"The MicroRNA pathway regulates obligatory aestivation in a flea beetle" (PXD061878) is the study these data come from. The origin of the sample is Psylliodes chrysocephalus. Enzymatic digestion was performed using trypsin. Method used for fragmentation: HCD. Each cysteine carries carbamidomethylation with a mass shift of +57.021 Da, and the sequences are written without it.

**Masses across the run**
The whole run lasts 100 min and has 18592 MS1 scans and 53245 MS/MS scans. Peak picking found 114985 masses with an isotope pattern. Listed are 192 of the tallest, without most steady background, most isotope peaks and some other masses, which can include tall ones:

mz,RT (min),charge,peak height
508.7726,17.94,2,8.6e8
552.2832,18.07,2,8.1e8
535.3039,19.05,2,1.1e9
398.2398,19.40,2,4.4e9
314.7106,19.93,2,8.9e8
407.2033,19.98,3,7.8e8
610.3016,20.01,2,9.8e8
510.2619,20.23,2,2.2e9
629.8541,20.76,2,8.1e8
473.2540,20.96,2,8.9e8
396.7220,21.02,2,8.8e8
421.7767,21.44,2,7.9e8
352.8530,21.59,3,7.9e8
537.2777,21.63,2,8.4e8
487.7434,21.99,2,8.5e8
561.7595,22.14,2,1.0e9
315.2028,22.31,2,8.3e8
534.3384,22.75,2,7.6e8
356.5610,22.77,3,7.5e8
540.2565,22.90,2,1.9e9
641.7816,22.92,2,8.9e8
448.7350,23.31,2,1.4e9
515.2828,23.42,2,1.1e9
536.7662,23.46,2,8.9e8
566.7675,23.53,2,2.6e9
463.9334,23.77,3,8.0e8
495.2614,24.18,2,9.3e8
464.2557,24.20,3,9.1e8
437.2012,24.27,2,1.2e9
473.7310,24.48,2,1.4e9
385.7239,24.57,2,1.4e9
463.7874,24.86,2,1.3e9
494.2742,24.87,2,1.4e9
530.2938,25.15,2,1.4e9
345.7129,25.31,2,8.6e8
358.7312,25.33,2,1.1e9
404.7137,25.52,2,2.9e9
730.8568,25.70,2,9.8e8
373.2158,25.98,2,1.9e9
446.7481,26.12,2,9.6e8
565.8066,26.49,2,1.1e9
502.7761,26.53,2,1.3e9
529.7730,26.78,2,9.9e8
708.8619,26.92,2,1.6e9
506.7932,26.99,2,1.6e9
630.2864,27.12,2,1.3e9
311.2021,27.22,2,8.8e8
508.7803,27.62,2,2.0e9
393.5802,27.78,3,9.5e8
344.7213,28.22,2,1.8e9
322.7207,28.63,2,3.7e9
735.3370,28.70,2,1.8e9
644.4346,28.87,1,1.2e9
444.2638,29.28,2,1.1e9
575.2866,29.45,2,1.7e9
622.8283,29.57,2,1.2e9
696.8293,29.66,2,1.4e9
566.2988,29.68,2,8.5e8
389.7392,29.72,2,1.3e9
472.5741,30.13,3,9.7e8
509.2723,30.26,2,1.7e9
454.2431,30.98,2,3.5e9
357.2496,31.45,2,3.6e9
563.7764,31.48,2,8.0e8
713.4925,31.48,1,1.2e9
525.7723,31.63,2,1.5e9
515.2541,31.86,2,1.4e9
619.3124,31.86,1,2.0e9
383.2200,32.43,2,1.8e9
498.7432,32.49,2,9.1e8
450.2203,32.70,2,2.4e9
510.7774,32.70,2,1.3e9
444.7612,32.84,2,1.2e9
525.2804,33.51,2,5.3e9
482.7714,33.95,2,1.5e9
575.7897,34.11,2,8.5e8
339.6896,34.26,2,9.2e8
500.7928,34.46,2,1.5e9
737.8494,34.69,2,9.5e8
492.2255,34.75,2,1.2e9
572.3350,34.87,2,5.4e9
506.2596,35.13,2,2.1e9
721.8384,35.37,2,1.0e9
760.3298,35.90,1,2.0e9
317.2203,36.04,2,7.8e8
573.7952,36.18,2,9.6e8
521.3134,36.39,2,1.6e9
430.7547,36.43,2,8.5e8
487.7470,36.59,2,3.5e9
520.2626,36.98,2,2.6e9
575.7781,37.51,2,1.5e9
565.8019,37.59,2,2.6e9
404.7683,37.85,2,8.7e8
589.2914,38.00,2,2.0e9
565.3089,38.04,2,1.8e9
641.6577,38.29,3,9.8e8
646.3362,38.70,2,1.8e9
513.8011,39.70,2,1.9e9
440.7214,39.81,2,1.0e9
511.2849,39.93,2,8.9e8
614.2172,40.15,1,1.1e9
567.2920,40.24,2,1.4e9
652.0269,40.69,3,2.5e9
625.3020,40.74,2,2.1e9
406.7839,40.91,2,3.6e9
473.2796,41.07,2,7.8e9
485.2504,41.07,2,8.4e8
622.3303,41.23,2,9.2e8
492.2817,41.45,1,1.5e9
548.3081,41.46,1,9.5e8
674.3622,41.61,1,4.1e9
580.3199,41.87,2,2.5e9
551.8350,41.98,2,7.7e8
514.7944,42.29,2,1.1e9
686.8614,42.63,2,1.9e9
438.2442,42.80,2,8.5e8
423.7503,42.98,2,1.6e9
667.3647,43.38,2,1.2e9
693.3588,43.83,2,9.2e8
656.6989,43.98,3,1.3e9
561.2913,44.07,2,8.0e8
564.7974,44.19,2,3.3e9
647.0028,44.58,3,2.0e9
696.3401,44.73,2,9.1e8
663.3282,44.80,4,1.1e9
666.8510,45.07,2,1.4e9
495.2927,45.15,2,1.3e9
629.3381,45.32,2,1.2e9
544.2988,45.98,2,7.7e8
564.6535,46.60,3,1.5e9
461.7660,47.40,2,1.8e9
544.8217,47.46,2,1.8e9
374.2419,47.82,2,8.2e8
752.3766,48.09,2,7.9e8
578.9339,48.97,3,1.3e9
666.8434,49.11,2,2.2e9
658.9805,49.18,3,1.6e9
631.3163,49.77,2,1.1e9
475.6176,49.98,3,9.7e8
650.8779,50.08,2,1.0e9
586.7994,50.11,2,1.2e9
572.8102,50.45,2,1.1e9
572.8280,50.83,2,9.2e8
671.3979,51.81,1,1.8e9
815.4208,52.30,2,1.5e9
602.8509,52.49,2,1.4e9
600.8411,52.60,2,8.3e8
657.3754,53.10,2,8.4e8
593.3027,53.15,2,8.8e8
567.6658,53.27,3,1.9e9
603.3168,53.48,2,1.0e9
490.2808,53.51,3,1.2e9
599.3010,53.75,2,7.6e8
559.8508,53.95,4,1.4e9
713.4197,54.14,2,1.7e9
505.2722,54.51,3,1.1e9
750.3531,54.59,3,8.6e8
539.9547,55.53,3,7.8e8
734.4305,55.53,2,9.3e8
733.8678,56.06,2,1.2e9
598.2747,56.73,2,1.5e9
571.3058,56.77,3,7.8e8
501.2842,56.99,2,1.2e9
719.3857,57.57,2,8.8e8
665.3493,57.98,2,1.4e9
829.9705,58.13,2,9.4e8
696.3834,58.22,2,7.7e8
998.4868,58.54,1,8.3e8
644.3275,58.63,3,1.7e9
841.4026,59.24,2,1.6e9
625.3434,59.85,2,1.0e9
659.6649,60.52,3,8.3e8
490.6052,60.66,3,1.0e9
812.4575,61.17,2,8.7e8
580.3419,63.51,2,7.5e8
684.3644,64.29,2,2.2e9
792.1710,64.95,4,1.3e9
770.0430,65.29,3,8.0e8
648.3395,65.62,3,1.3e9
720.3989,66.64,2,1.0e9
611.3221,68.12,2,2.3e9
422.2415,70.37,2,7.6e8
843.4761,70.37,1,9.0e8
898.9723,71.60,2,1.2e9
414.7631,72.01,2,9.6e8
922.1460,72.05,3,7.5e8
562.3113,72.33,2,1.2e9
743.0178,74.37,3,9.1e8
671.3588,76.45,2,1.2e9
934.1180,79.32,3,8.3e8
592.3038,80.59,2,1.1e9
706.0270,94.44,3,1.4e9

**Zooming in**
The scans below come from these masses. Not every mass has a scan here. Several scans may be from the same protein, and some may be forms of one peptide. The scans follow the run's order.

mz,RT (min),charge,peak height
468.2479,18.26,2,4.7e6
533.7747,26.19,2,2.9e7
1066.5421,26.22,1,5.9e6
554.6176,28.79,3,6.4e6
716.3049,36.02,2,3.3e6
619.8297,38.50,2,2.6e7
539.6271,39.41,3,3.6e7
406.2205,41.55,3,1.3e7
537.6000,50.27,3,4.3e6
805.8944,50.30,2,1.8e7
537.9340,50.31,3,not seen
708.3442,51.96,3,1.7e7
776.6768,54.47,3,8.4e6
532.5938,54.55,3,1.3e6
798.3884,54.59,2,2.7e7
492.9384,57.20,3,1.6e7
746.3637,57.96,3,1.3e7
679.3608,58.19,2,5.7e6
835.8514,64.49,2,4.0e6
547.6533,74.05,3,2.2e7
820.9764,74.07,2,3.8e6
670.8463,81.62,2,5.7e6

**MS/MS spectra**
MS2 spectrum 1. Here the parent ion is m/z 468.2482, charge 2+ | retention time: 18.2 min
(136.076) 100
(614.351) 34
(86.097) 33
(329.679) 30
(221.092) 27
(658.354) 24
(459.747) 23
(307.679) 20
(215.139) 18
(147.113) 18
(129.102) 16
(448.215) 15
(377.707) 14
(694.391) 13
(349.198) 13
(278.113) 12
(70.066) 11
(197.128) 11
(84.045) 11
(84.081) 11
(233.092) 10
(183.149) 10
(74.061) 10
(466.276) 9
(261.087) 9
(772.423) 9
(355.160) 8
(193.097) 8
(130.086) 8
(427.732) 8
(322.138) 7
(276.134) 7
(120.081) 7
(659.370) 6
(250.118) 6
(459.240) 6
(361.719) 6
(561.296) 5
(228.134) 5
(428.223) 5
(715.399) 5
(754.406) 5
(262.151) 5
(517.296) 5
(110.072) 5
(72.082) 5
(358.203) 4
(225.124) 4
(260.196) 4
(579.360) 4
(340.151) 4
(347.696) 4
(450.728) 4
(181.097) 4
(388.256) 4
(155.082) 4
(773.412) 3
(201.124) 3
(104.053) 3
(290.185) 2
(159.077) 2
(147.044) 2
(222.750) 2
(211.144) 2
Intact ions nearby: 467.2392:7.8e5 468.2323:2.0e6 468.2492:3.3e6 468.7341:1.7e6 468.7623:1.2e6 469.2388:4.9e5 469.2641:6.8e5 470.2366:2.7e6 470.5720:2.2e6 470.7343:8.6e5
Peaks accounted for: 147.113 is y1 | 260.196 is y2 | 388.256 is y3 | 517.296 is y4 | 614.351 is y5 | 307.679 is y5++ | 715.399 is y6 | 358.203 is y6++ | 772.423 is y7 | 221.092 is b2 | 322.138 is b3 | 129.102 is y1-H2O | 130.086 is y1-NH3 | 349.198 is y6-H2O++ | 754.406 is y7-H2O | 377.707 is y7-H2O++ | 193.097 is a2 | 459.240 is precursor-H2O++ | 159.077 is int. GT | 355.160 is int. PEQ | 70.066 is imm(P) | 74.061 is imm(T) | 84.045 is imm(E-H2O) | 84.081 is imm(K-NH3) | 86.097 is imm(L/I) | 136.076 is imm(Y)
Top hit: YGTPEQLK
P(correct): 90%

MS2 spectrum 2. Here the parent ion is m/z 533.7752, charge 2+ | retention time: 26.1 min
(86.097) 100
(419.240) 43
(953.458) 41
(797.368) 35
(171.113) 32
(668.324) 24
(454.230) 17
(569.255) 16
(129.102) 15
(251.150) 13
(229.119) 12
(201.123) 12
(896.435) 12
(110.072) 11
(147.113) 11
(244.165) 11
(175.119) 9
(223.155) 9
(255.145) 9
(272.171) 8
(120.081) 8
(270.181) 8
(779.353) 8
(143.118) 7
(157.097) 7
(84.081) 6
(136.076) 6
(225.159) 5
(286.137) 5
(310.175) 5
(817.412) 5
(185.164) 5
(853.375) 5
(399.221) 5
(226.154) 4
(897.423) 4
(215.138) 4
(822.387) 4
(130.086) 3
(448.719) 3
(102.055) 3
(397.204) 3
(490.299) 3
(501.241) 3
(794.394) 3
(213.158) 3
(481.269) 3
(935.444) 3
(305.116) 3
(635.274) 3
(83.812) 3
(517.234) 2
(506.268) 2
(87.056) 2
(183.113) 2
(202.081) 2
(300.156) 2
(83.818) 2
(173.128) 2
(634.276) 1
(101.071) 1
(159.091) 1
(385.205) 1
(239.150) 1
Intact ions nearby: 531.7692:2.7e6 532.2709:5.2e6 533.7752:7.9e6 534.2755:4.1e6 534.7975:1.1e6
Peaks accounted for: 147.113 is y1 | 310.175 is y2 | 397.204 is y3 | 454.230 is y4 | 569.255 is y5 | 668.324 is y6 | 797.368 is y7 | 896.435 is y8 | 448.719 is y8++ | 953.458 is y9 | 171.113 is b2 | 270.181 is b3 | 399.221 is b4 | 129.102 is y1-H2O | 130.086 is y1-NH3 | 779.353 is y7-H2O | 935.444 is y9-H2O | 143.118 is a2 | 157.097 is int. GV | 201.123 is int. VE-CO | 229.119 is int. VE | 286.137 is int. GVE | 385.205 is int. GVEV | 84.081 is imm(K-NH3) | 86.097 is imm(L/I) | 102.055 is imm(E) | 136.076 is imm(Y)
Top hit: IGVEVDGSYK
P(correct): 99%

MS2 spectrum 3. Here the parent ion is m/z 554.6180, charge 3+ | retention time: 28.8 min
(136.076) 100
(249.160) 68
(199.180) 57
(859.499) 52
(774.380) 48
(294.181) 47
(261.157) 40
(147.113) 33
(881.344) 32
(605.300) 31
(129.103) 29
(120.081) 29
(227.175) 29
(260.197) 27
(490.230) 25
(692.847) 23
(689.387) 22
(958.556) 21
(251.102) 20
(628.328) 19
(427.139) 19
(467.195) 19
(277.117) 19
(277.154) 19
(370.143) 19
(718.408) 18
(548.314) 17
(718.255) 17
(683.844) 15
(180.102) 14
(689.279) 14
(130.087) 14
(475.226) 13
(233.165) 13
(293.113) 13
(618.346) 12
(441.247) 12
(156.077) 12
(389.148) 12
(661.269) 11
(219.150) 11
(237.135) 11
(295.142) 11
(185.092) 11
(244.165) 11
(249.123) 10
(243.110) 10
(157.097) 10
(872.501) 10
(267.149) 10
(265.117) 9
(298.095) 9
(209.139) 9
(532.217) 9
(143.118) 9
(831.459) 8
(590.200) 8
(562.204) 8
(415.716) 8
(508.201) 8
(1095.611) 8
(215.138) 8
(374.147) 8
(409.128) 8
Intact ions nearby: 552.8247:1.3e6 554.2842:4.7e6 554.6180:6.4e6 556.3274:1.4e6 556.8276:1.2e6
Peaks accounted for: 147.113 is y1 | 260.197 is y2 | 618.346 is y5 | 689.387 is y6 | 958.556 is y9 | 1095.611 is y10 | 548.314 is y10++ | 628.328 is y11++ | 692.847 is y12++ | 774.380 is y13++ | 277.154 is b2 | 129.103 is y1-H2O | 130.087 is y1-NH3 | 683.844 is y12-H2O++ | 249.160 is a2 | 409.128 is int. ECH-H2O | 427.139 is int. ECH | 590.200 is int. YECH | 136.076 is imm(Y)
Top hit: IYECHVGIATQELK at M+1
P(correct): 99%

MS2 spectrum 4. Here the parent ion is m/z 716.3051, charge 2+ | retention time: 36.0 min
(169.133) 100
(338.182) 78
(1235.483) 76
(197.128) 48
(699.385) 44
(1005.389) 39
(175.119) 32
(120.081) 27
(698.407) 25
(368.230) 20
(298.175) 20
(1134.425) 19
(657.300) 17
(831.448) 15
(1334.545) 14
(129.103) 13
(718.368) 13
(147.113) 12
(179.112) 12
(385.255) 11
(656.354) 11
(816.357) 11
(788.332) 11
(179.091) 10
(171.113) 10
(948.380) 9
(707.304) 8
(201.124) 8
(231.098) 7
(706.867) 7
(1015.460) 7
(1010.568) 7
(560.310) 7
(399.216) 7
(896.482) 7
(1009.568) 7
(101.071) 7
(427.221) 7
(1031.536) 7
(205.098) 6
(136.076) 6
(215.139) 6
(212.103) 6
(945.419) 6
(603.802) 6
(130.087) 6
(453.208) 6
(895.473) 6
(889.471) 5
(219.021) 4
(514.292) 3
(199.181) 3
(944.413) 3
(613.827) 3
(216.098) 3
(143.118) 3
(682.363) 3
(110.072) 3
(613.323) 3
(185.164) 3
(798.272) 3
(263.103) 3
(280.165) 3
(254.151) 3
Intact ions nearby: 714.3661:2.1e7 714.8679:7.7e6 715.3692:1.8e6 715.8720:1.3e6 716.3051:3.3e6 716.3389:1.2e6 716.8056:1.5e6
Peaks accounted for: 175.119 is y1 | 338.182 is y2 | 453.208 is y3 | 657.300 is y5 | 788.332 is y6 | 948.380 is y7 | 1005.389 is y8 | 1134.425 is y9 | 1235.483 is y10 | 1334.545 is y11 | 197.128 is b2 | 298.175 is b3 | 427.221 is b4 | 280.165 is b3-H2O | 169.133 is a2 | 707.304 is precursor-H2O++ | 201.124 is int. VT | 205.098 is int. GF | 231.098 is int. TE | 263.103 is int. FD | 120.081 is imm(F) | 136.076 is imm(Y)
Top hit: PVTEGCMGFDYR
P(correct): 99%

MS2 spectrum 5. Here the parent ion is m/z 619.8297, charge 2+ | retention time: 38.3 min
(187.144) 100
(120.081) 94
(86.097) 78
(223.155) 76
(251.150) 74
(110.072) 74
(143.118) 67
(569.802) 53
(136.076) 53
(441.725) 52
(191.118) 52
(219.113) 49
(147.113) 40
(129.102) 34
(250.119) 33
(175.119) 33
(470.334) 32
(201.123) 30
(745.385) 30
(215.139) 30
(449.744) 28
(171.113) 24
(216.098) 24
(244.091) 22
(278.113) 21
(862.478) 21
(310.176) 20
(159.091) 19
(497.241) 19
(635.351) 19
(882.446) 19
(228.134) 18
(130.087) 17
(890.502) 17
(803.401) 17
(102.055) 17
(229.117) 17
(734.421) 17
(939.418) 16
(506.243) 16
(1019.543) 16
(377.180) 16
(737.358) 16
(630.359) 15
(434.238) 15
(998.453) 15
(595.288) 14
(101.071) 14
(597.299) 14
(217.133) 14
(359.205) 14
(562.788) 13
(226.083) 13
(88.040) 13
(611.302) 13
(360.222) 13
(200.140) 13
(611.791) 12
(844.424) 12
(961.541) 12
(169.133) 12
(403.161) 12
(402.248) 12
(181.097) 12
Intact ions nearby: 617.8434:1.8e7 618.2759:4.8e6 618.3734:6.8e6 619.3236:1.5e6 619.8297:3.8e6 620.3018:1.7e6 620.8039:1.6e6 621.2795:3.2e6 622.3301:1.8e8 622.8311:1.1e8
Peaks accounted for: 175.119 is y1 | 359.205 is y3 | 635.351 is y5 | 734.421 is y6 | 862.478 is y7 | 961.541 is y8 | 278.113 is b2 | 377.180 is b3 | 250.119 is a2 | 86.097 is imm(L/I) | 101.071 is imm(Q) | 136.076 is imm(Y)
Top hit: NYVQVYIPSR
P(correct): 99%

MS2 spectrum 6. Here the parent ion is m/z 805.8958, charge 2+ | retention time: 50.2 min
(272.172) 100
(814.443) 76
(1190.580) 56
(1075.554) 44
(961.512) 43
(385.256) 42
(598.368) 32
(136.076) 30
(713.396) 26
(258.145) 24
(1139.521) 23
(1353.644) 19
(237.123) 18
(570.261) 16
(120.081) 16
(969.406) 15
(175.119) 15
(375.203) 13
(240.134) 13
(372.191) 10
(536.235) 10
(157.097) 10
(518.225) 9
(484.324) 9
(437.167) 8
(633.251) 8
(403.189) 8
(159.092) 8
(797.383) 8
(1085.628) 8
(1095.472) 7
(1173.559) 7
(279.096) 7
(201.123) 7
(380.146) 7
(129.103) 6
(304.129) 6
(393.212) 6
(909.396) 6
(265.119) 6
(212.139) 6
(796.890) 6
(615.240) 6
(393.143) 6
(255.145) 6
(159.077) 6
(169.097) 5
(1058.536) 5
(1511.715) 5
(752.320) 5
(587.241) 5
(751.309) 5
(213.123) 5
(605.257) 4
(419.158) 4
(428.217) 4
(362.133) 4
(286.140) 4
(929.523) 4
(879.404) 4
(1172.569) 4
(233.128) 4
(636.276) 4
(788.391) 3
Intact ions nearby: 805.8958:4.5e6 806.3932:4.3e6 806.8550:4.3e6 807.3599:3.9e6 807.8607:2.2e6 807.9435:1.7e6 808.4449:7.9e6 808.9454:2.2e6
Peaks accounted for: 175.119 is y1 | 272.172 is y2 | 385.256 is y3 | 484.324 is y4 | 598.368 is y5 | 713.396 is y6 | 814.443 is y7 | 961.512 is y8 | 1075.554 is y9 | 1190.580 is y10 | 1353.644 is y11 | 1511.715 is y13 | 157.097 is b2 | 258.145 is b3 | 536.235 is b5 | 255.145 is y2-NH3 | 1058.536 is y9-NH3 | 1172.569 is y10-H2O | 1173.559 is y10-NH3 | 240.134 is b3-H2O | 518.225 is b5-H2O | 633.251 is b6-NH3 | 129.103 is a2 | 796.890 is precursor-H2O++ | 797.383 is precursor-NH3++ | 159.077 is int. GT | 237.123 is int. TY-CO | 265.119 is int. TY | 279.096 is int. YD | 362.133 is int. TYD-H2O | 380.146 is int. TYD | 393.143 is int. YDN | 437.167 is int. GTYD | 120.081 is imm(F) | 136.076 is imm(Y)
Top hit: VGTYDNFTDNVLPR
P(correct): 99%

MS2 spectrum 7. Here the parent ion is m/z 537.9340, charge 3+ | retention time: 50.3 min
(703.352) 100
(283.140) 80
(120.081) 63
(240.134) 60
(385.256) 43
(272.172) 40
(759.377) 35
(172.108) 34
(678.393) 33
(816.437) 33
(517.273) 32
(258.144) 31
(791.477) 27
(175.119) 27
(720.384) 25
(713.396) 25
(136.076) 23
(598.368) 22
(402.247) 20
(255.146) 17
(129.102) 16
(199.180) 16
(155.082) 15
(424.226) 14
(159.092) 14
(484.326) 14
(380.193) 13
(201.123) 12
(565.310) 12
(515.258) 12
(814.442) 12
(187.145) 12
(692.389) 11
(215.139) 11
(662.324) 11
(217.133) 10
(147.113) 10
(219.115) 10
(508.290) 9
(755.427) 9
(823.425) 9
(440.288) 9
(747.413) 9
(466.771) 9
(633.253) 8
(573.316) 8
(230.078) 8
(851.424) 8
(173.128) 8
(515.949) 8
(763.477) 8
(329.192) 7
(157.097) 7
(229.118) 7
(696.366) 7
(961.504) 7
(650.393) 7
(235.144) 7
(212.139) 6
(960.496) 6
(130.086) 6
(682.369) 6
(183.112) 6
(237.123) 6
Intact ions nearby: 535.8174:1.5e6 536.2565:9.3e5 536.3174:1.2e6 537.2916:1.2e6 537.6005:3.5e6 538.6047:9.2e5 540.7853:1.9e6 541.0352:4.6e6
Peaks accounted for: 175.119 is y1 | 272.172 is y2 | 385.256 is y3 | 484.326 is y4 | 598.368 is y5 | 713.396 is y6 | 814.442 is y7 | 961.504 is y8 | 157.097 is b2 | 258.144 is b3 | 255.146 is y2-NH3 | 696.366 is y6-NH3 | 240.134 is b3-H2O | 633.253 is b6-NH3 | 129.102 is a2 | 120.081 is imm(F) | 136.076 is imm(Y)
Top hit: VGTYDNFTDNVLPR at M+1
P(correct): 99%

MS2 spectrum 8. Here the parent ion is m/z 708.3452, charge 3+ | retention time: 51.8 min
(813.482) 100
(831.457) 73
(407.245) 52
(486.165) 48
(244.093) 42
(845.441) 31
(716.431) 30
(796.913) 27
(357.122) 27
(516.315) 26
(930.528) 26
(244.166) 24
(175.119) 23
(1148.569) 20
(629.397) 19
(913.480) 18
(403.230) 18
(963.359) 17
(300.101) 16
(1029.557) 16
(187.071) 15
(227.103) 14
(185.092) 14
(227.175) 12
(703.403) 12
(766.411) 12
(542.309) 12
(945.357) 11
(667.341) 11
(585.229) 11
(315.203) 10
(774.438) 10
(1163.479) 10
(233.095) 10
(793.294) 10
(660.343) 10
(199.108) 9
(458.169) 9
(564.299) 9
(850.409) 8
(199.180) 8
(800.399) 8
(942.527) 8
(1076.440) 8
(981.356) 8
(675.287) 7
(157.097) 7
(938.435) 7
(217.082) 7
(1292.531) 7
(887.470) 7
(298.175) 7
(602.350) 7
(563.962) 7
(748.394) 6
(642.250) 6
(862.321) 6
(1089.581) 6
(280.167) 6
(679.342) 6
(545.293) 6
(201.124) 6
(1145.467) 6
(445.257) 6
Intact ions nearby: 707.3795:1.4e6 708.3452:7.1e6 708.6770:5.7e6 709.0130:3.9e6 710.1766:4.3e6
Peaks accounted for: 175.119 is y1 | 403.230 is y3 | 516.315 is y4 | 629.397 is y5 | 315.203 is y5++ | 716.431 is y6 | 813.482 is y7 | 407.245 is y7++ | 942.527 is y8 | 1029.557 is y9 | 793.294 is b6 | 862.321 is b7-H2O | 1163.479 is b10-H2O | 1292.531 is b11-H2O | 233.095 is a2 | 280.167 is int. PSL-H2O | 298.175 is int. PSL
Top hit: EMYTHMSTLSEPSLIIDR
P(correct): 99%

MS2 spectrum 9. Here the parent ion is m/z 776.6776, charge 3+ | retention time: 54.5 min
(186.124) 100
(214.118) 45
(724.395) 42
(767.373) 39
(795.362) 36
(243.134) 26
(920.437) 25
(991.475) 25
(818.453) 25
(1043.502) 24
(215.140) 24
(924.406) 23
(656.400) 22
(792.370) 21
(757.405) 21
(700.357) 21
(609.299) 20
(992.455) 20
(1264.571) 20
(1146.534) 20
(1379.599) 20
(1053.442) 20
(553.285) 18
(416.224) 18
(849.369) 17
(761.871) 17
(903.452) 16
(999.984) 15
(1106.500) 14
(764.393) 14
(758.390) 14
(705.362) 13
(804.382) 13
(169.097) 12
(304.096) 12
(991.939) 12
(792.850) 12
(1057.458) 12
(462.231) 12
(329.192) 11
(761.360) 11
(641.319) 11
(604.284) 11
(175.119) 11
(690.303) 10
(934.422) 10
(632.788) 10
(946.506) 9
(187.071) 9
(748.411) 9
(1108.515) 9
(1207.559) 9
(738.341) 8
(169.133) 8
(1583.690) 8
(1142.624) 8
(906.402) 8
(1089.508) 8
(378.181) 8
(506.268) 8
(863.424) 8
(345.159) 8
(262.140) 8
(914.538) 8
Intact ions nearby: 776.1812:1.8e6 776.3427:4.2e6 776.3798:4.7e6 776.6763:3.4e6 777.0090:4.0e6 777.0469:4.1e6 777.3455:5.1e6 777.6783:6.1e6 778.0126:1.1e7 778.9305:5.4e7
Peaks accounted for: 175.119 is y1 | 329.192 is y3 | 416.224 is y4 | 553.285 is y5 | 700.357 is y6 | 863.424 is y7 | 920.437 is y8 | 991.475 is y9 | 1106.500 is y10 | 1207.559 is y11 | 604.284 is y11++ | 1264.571 is y12 | 632.788 is y12++ | 1379.599 is y13 | 690.303 is y13++ | 1583.690 is y15 | 849.369 is y16++ | 934.422 is y18++ | 991.939 is y19++ | 1057.458 is y20++ | 214.118 is b2 | 345.159 is b3 | 186.124 is a2 | 187.071 is int. DA | 304.096 is int. MDG
Top hit: NVMDGLNGFDGTDAGYFHSGPR at M+1
P(correct): 99%

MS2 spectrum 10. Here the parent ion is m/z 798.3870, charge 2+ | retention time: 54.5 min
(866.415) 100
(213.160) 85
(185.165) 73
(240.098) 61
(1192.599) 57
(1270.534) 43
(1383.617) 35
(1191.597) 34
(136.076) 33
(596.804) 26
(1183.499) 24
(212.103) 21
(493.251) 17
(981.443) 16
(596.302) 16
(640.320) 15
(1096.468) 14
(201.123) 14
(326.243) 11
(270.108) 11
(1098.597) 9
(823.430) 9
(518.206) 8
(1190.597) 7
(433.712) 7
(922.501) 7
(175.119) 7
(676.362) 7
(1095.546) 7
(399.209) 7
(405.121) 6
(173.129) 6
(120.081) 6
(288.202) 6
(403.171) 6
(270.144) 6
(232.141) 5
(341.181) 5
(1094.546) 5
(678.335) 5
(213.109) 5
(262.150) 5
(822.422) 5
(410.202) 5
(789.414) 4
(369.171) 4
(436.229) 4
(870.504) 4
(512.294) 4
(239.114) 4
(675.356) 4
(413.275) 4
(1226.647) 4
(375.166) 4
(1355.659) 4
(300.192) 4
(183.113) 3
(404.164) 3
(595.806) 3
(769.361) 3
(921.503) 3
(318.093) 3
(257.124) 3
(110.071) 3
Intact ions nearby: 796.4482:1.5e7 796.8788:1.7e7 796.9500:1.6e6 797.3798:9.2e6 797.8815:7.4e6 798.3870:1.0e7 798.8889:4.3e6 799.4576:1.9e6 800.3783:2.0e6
Peaks accounted for: 175.119 is y1 | 232.141 is y2 | 436.229 is y4 | 493.251 is y5 | 640.320 is y6 | 769.361 is y7 | 866.415 is y8 | 433.712 is y8++ | 981.443 is y9 | 1096.468 is y10 | 1183.499 is y11 | 1270.534 is y12 | 1383.617 is y13 | 213.160 is b2 | 326.243 is b3 | 413.275 is b4 | 185.165 is a2 | 173.129 is int. LS-CO | 183.113 is int. LS-H2O | 201.123 is int. LS | 300.192 is int. VLS | 318.093 is int. SDD | 120.081 is imm(F)
Top hit: IVLSSDDPEFGGFGR
P(correct): 99%

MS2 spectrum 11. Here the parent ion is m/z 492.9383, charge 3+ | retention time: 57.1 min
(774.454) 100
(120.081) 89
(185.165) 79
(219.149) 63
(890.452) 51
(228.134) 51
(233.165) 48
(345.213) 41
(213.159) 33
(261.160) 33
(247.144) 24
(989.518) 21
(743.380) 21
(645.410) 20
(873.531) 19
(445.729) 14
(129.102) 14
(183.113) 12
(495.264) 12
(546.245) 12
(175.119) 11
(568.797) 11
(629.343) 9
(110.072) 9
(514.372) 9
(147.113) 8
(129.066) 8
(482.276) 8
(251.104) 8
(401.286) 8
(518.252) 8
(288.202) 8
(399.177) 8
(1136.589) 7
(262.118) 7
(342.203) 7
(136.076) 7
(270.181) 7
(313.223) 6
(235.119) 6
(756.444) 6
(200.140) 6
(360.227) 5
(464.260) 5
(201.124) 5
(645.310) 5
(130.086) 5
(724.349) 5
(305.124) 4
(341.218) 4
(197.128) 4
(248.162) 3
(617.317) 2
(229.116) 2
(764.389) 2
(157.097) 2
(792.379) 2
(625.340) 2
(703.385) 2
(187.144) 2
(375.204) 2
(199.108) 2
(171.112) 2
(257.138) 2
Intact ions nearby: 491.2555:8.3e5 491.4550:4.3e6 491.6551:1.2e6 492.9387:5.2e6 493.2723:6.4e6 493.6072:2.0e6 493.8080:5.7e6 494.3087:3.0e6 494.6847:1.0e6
Peaks accounted for: 147.113 is y1 | 248.162 is y2 | 345.213 is y3 | 482.276 is y4 | 629.343 is y5 | 743.380 is y6 | 890.452 is y7 | 445.729 is y7++ | 989.518 is y8 | 495.264 is y8++ | 1136.589 is y9 | 568.797 is y9++ | 625.340 is y10++ | 703.385 is y12++ | 129.066 is b2 | 228.134 is b3 | 341.218 is b4 | 129.102 is y1-H2O | 130.086 is y1-NH3 | 464.260 is y4-H2O | 200.140 is a3 | 313.223 is a4 | 270.181 is int. GVL | 360.227 is int. VLF | 399.177 is int. NFH | 546.245 is int. FNFH | 110.072 is imm(H) | 120.081 is imm(F)
Top hit: AGVLFVFNFHPTK
P(correct): 99%

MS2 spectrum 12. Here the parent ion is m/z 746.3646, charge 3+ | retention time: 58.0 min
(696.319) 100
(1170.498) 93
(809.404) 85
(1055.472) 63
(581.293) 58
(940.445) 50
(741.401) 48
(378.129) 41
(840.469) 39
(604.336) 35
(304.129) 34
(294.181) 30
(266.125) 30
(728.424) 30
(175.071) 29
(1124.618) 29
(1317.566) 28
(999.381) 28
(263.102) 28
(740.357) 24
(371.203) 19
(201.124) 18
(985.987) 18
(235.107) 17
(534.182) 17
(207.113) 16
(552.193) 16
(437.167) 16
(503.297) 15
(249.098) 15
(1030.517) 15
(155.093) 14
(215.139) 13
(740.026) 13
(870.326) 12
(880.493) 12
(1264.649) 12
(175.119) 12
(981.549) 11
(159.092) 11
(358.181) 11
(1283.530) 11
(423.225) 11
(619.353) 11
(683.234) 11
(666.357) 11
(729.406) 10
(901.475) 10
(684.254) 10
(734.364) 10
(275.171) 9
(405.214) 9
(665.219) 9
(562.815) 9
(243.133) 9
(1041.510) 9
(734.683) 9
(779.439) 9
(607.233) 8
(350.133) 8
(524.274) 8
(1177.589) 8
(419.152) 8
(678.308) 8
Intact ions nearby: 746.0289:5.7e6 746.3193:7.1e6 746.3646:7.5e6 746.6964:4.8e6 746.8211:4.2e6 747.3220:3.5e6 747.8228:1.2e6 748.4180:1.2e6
Peaks accounted for: 175.119 is y1 | 503.297 is y4 | 604.336 is y5 | 741.401 is y6 | 371.203 is y6++ | 840.469 is y7 | 1124.618 is y10 | 562.815 is y10++ | 619.353 is y11++ | 985.987 is y17++ | 266.125 is b2 | 684.254 is b6 | 999.381 is b8 | 1283.530 is b11 | 1041.510 is y18-NH3++ | 249.098 is b2-NH3 | 740.026 is precursor-H2O+++ | 740.357 is precursor-NH3+++ | 159.092 is imm(W)
Top hit: HQTDDSWEIGNIVHTLTNR at M+1
P(correct): 99%

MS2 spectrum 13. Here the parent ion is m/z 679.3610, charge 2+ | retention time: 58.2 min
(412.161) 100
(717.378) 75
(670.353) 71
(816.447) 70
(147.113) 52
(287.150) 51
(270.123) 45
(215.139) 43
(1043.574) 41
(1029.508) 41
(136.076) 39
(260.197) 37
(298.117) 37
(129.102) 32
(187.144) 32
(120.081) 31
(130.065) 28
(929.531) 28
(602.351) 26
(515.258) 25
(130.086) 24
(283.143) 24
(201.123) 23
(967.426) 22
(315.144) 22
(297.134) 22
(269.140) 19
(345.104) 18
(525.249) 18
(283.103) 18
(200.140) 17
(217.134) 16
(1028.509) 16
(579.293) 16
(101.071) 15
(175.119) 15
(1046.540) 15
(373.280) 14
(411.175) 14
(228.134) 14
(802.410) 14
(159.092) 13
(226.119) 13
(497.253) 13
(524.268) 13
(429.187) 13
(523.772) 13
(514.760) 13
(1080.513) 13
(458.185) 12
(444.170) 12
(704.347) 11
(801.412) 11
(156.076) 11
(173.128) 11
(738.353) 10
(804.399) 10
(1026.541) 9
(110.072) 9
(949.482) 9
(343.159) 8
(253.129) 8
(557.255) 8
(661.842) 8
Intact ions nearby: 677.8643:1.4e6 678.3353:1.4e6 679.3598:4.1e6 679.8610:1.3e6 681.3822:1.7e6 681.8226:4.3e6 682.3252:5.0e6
Peaks accounted for: 147.113 is y1 | 260.197 is y2 | 373.280 is y3 | 602.351 is y5 | 717.378 is y6 | 816.447 is y7 | 929.531 is y8 | 1043.574 is y9 | 315.144 is b2 | 429.187 is b3 | 129.102 is y1-H2O | 130.086 is y1-NH3 | 1026.541 is y9-NH3 | 297.134 is b2-H2O | 298.117 is b2-NH3 | 411.175 is b3-H2O | 412.161 is b3-NH3 | 525.249 is b4-NH3 | 738.353 is b6-H2O | 967.426 is b8-H2O | 1080.513 is b9-H2O | 101.071 is a1 | 287.150 is a2 | 670.353 is precursor-H2O++ | 200.140 is int. NL-CO | 228.134 is int. NL | 343.159 is int. NDI | 345.104 is int. DND | 444.170 is int. VDND | 458.185 is int. DNDI | 159.092 is imm(W)
Top hit: QWNLVDNDILK
P(correct): 99%

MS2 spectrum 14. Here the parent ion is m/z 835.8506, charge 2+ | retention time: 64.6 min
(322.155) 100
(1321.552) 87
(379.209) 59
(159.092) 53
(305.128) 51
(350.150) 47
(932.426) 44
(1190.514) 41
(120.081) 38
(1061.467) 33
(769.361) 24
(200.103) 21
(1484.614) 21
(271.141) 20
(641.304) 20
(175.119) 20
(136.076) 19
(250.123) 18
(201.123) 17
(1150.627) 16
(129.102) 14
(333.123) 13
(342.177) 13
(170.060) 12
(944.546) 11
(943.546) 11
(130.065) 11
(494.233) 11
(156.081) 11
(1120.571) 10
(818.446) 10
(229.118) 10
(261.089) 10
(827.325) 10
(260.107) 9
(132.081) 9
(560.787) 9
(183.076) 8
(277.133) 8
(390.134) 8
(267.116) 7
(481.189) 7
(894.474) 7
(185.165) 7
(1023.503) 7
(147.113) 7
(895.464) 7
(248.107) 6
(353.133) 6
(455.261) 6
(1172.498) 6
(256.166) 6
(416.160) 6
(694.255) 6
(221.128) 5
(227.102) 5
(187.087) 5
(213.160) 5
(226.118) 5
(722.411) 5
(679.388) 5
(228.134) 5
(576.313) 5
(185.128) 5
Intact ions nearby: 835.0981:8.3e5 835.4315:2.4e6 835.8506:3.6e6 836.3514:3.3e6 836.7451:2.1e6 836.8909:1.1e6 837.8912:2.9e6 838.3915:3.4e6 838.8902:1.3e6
Peaks accounted for: 175.119 is y1 | 379.209 is y3 | 494.233 is y4 | 641.304 is y5 | 769.361 is y6 | 932.426 is y7 | 1061.467 is y8 | 1190.514 is y9 | 1321.552 is y10 | 1484.614 is y11 | 350.150 is b2 | 481.189 is b3 | 1172.498 is y9-H2O | 322.155 is a2 | 261.089 is int. ME | 390.134 is int. MEE | 120.081 is imm(F) | 136.076 is imm(Y) | 159.092 is imm(W)
Top hit: WYMEEYQFDGFR
P(correct): 99%

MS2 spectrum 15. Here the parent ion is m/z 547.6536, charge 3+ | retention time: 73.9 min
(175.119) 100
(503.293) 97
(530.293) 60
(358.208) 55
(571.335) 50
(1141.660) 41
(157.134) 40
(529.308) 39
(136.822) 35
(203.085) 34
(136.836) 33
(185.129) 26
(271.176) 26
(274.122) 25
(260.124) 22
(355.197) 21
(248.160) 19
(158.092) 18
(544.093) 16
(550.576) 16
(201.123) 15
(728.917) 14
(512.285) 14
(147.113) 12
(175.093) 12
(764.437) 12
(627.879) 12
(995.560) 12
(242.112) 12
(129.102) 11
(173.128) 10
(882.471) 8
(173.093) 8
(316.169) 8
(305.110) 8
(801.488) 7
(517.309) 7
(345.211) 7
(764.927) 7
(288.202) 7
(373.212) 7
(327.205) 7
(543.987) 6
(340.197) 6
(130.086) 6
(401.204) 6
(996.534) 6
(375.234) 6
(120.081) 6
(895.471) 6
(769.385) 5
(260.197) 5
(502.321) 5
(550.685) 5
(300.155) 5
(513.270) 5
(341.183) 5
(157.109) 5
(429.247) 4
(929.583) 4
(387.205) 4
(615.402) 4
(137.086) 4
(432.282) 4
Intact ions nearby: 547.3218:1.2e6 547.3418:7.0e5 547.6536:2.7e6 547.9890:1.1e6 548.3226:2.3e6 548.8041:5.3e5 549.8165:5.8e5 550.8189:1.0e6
Peaks accounted for: 147.113 is y1 | 260.197 is y2 | 502.321 is y4 | 615.402 is y5 | 801.488 is y6 | 929.583 is y7 | 1141.660 is y9 | 571.335 is y9++ | 627.879 is y10++ | 728.917 is y12++ | 764.437 is y13++ | 185.129 is b2 | 316.169 is b3 | 387.205 is b4 | 129.102 is y1-H2O | 130.086 is y1-NH3 | 157.134 is a2 | 274.122 is int. AMA | 341.183 is int. PDK | 769.385 is int. PDKWIE
Top hit: LAMAIPDKWIELLK
P(correct): 99%

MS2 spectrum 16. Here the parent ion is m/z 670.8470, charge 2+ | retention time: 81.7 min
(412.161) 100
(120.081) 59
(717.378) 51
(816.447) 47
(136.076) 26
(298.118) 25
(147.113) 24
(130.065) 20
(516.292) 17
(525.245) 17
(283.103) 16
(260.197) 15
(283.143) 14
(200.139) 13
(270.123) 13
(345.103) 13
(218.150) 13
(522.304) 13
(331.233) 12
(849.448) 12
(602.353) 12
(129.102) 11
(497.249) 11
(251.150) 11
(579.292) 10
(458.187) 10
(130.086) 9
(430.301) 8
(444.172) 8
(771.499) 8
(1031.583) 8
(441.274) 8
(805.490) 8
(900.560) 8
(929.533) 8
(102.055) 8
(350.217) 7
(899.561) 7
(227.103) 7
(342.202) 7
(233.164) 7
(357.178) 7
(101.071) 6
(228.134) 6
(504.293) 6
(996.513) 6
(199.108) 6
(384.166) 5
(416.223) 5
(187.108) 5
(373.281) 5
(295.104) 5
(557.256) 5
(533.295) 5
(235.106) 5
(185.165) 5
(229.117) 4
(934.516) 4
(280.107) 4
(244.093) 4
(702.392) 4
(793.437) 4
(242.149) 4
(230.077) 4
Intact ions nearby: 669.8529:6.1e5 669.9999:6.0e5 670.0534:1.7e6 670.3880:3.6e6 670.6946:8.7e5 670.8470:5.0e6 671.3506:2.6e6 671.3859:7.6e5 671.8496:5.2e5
Relative to scan 13, this peptide measures about 17.03 Da lighter. Recurring here: that scan's y1, y2, y3, y5, y6, y7 and y8. Shifted by that mass: scan 13's b2 to 298.118, b3 to 412.161.
Peaks accounted for: 147.113 is y1 | 260.197 is y2 | 373.281 is y3 | 602.353 is y5 | 717.378 is y6 | 816.447 is y7 | 929.533 is y8 | 298.118 is b2 | 412.161 is b3 | 525.245 is b4 | 129.102 is y1-H2O | 130.086 is y1-NH3 | 280.107 is b2-H2O | 270.123 is a2 | 384.166 is a3 | 497.249 is a4 | 200.139 is int. NL-CO | 228.134 is int. NL | 229.117 is int. DI | 230.077 is int. DN | 342.202 is int. DIL | 345.103 is int. DND | 444.172 is int. VDND | 458.187 is int. DNDI | 101.071 is imm(Q)
Top hit: [Gln->pyro-Glu]-QWNLVDNDILK
P(correct): 99%
Probably co-isolated: LHVATPTEFLQDLIVIAK [z=3] - 218.150 is y2 | 251.150 is b2 | 331.233 is y3 | 350.217 is b3 | 430.301 is y4 | 522.304 is b5 | 771.499 is y7 | 849.448 is b8 | 899.561 is y8 | 996.513 is b9

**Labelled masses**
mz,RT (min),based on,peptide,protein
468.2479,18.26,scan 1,YGTPEQLK,"1,4-alpha-glucan branching enzyme (A0A9P0GJT3)"
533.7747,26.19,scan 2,IGVEVDGSYK,"1,4-alpha-glucan branching enzyme (A0A9P0GJT3)"
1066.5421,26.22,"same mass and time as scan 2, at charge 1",IGVEVDGSYK,"1,4-alpha-glucan branching enzyme (A0A9P0GJT3)"
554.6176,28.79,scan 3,IYECHVGIATQELK at M+1,"1,4-alpha-glucan branching enzyme (A0A9P0GJT3)"
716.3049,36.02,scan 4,PVTEGCMGFDYR,"1,4-alpha-glucan branching enzyme (A0A9P0GJT3)"
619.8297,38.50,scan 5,NYVQVYIPSR,"1,4-alpha-glucan branching enzyme (A0A9P0GJT3)"
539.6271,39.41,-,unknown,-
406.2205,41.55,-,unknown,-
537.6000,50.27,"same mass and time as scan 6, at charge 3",VGTYDNFTDNVLPR,"1,4-alpha-glucan branching enzyme (A0A9P0GJT3)"
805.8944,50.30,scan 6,VGTYDNFTDNVLPR,"1,4-alpha-glucan branching enzyme (A0A9P0GJT3)"
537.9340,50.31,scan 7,VGTYDNFTDNVLPR at M+1,"1,4-alpha-glucan branching enzyme (A0A9P0GJT3)"
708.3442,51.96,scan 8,EMYTHMSTLSEPSLIIDR,"1,4-alpha-glucan branching enzyme (A0A9P0GJT3)"
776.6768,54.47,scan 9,NVMDGLNGFDGTDAGYFHSGPR at M+1,"1,4-alpha-glucan branching enzyme (A0A9P0GJT3)"
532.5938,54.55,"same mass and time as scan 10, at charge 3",IVLSSDDPEFGGFGR,"1,4-alpha-glucan branching enzyme (A0A9P0GJT3)"
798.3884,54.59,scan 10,IVLSSDDPEFGGFGR,"1,4-alpha-glucan branching enzyme (A0A9P0GJT3)"
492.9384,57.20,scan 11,AGVLFVFNFHPTK,"1,4-alpha-glucan branching enzyme (A0A9P0GJT3)"
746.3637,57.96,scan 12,HQTDDSWEIGNIVHTLTNR at M+1,"1,4-alpha-glucan branching enzyme (A0A9P0GJT3)"
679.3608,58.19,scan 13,QWNLVDNDILK,"1,4-alpha-glucan branching enzyme (A0A9P0GJT3)"
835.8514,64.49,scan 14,WYMEEYQFDGFR,"1,4-alpha-glucan branching enzyme (A0A9P0GJT3)"
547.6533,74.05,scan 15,LAMAIPDKWIELLK,"1,4-alpha-glucan branching enzyme (A0A9P0GJT3)"
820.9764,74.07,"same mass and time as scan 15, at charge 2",LAMAIPDKWIELLK,"1,4-alpha-glucan branching enzyme (A0A9P0GJT3)"
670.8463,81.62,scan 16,[Gln->pyro-Glu]-QWNLVDNDILK,"1,4-alpha-glucan branching enzyme (A0A9P0GJT3)"

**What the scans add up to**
- Scans 1, 2, 3, 4, 5, 6, 7, 8, 9, 10, 11, 12, 13, 14, 15 and 16: 14 peptides of 1,4-alpha-glucan branching enzyme (PSYICH_LOCUS12677, A0A9P0GJT3). These scans cover residues 193-220, 257-264, 289-310, 338-349, 417-461, 492-509, 560-570, 613-625, 632-656 and 675-684 of its 692 residues.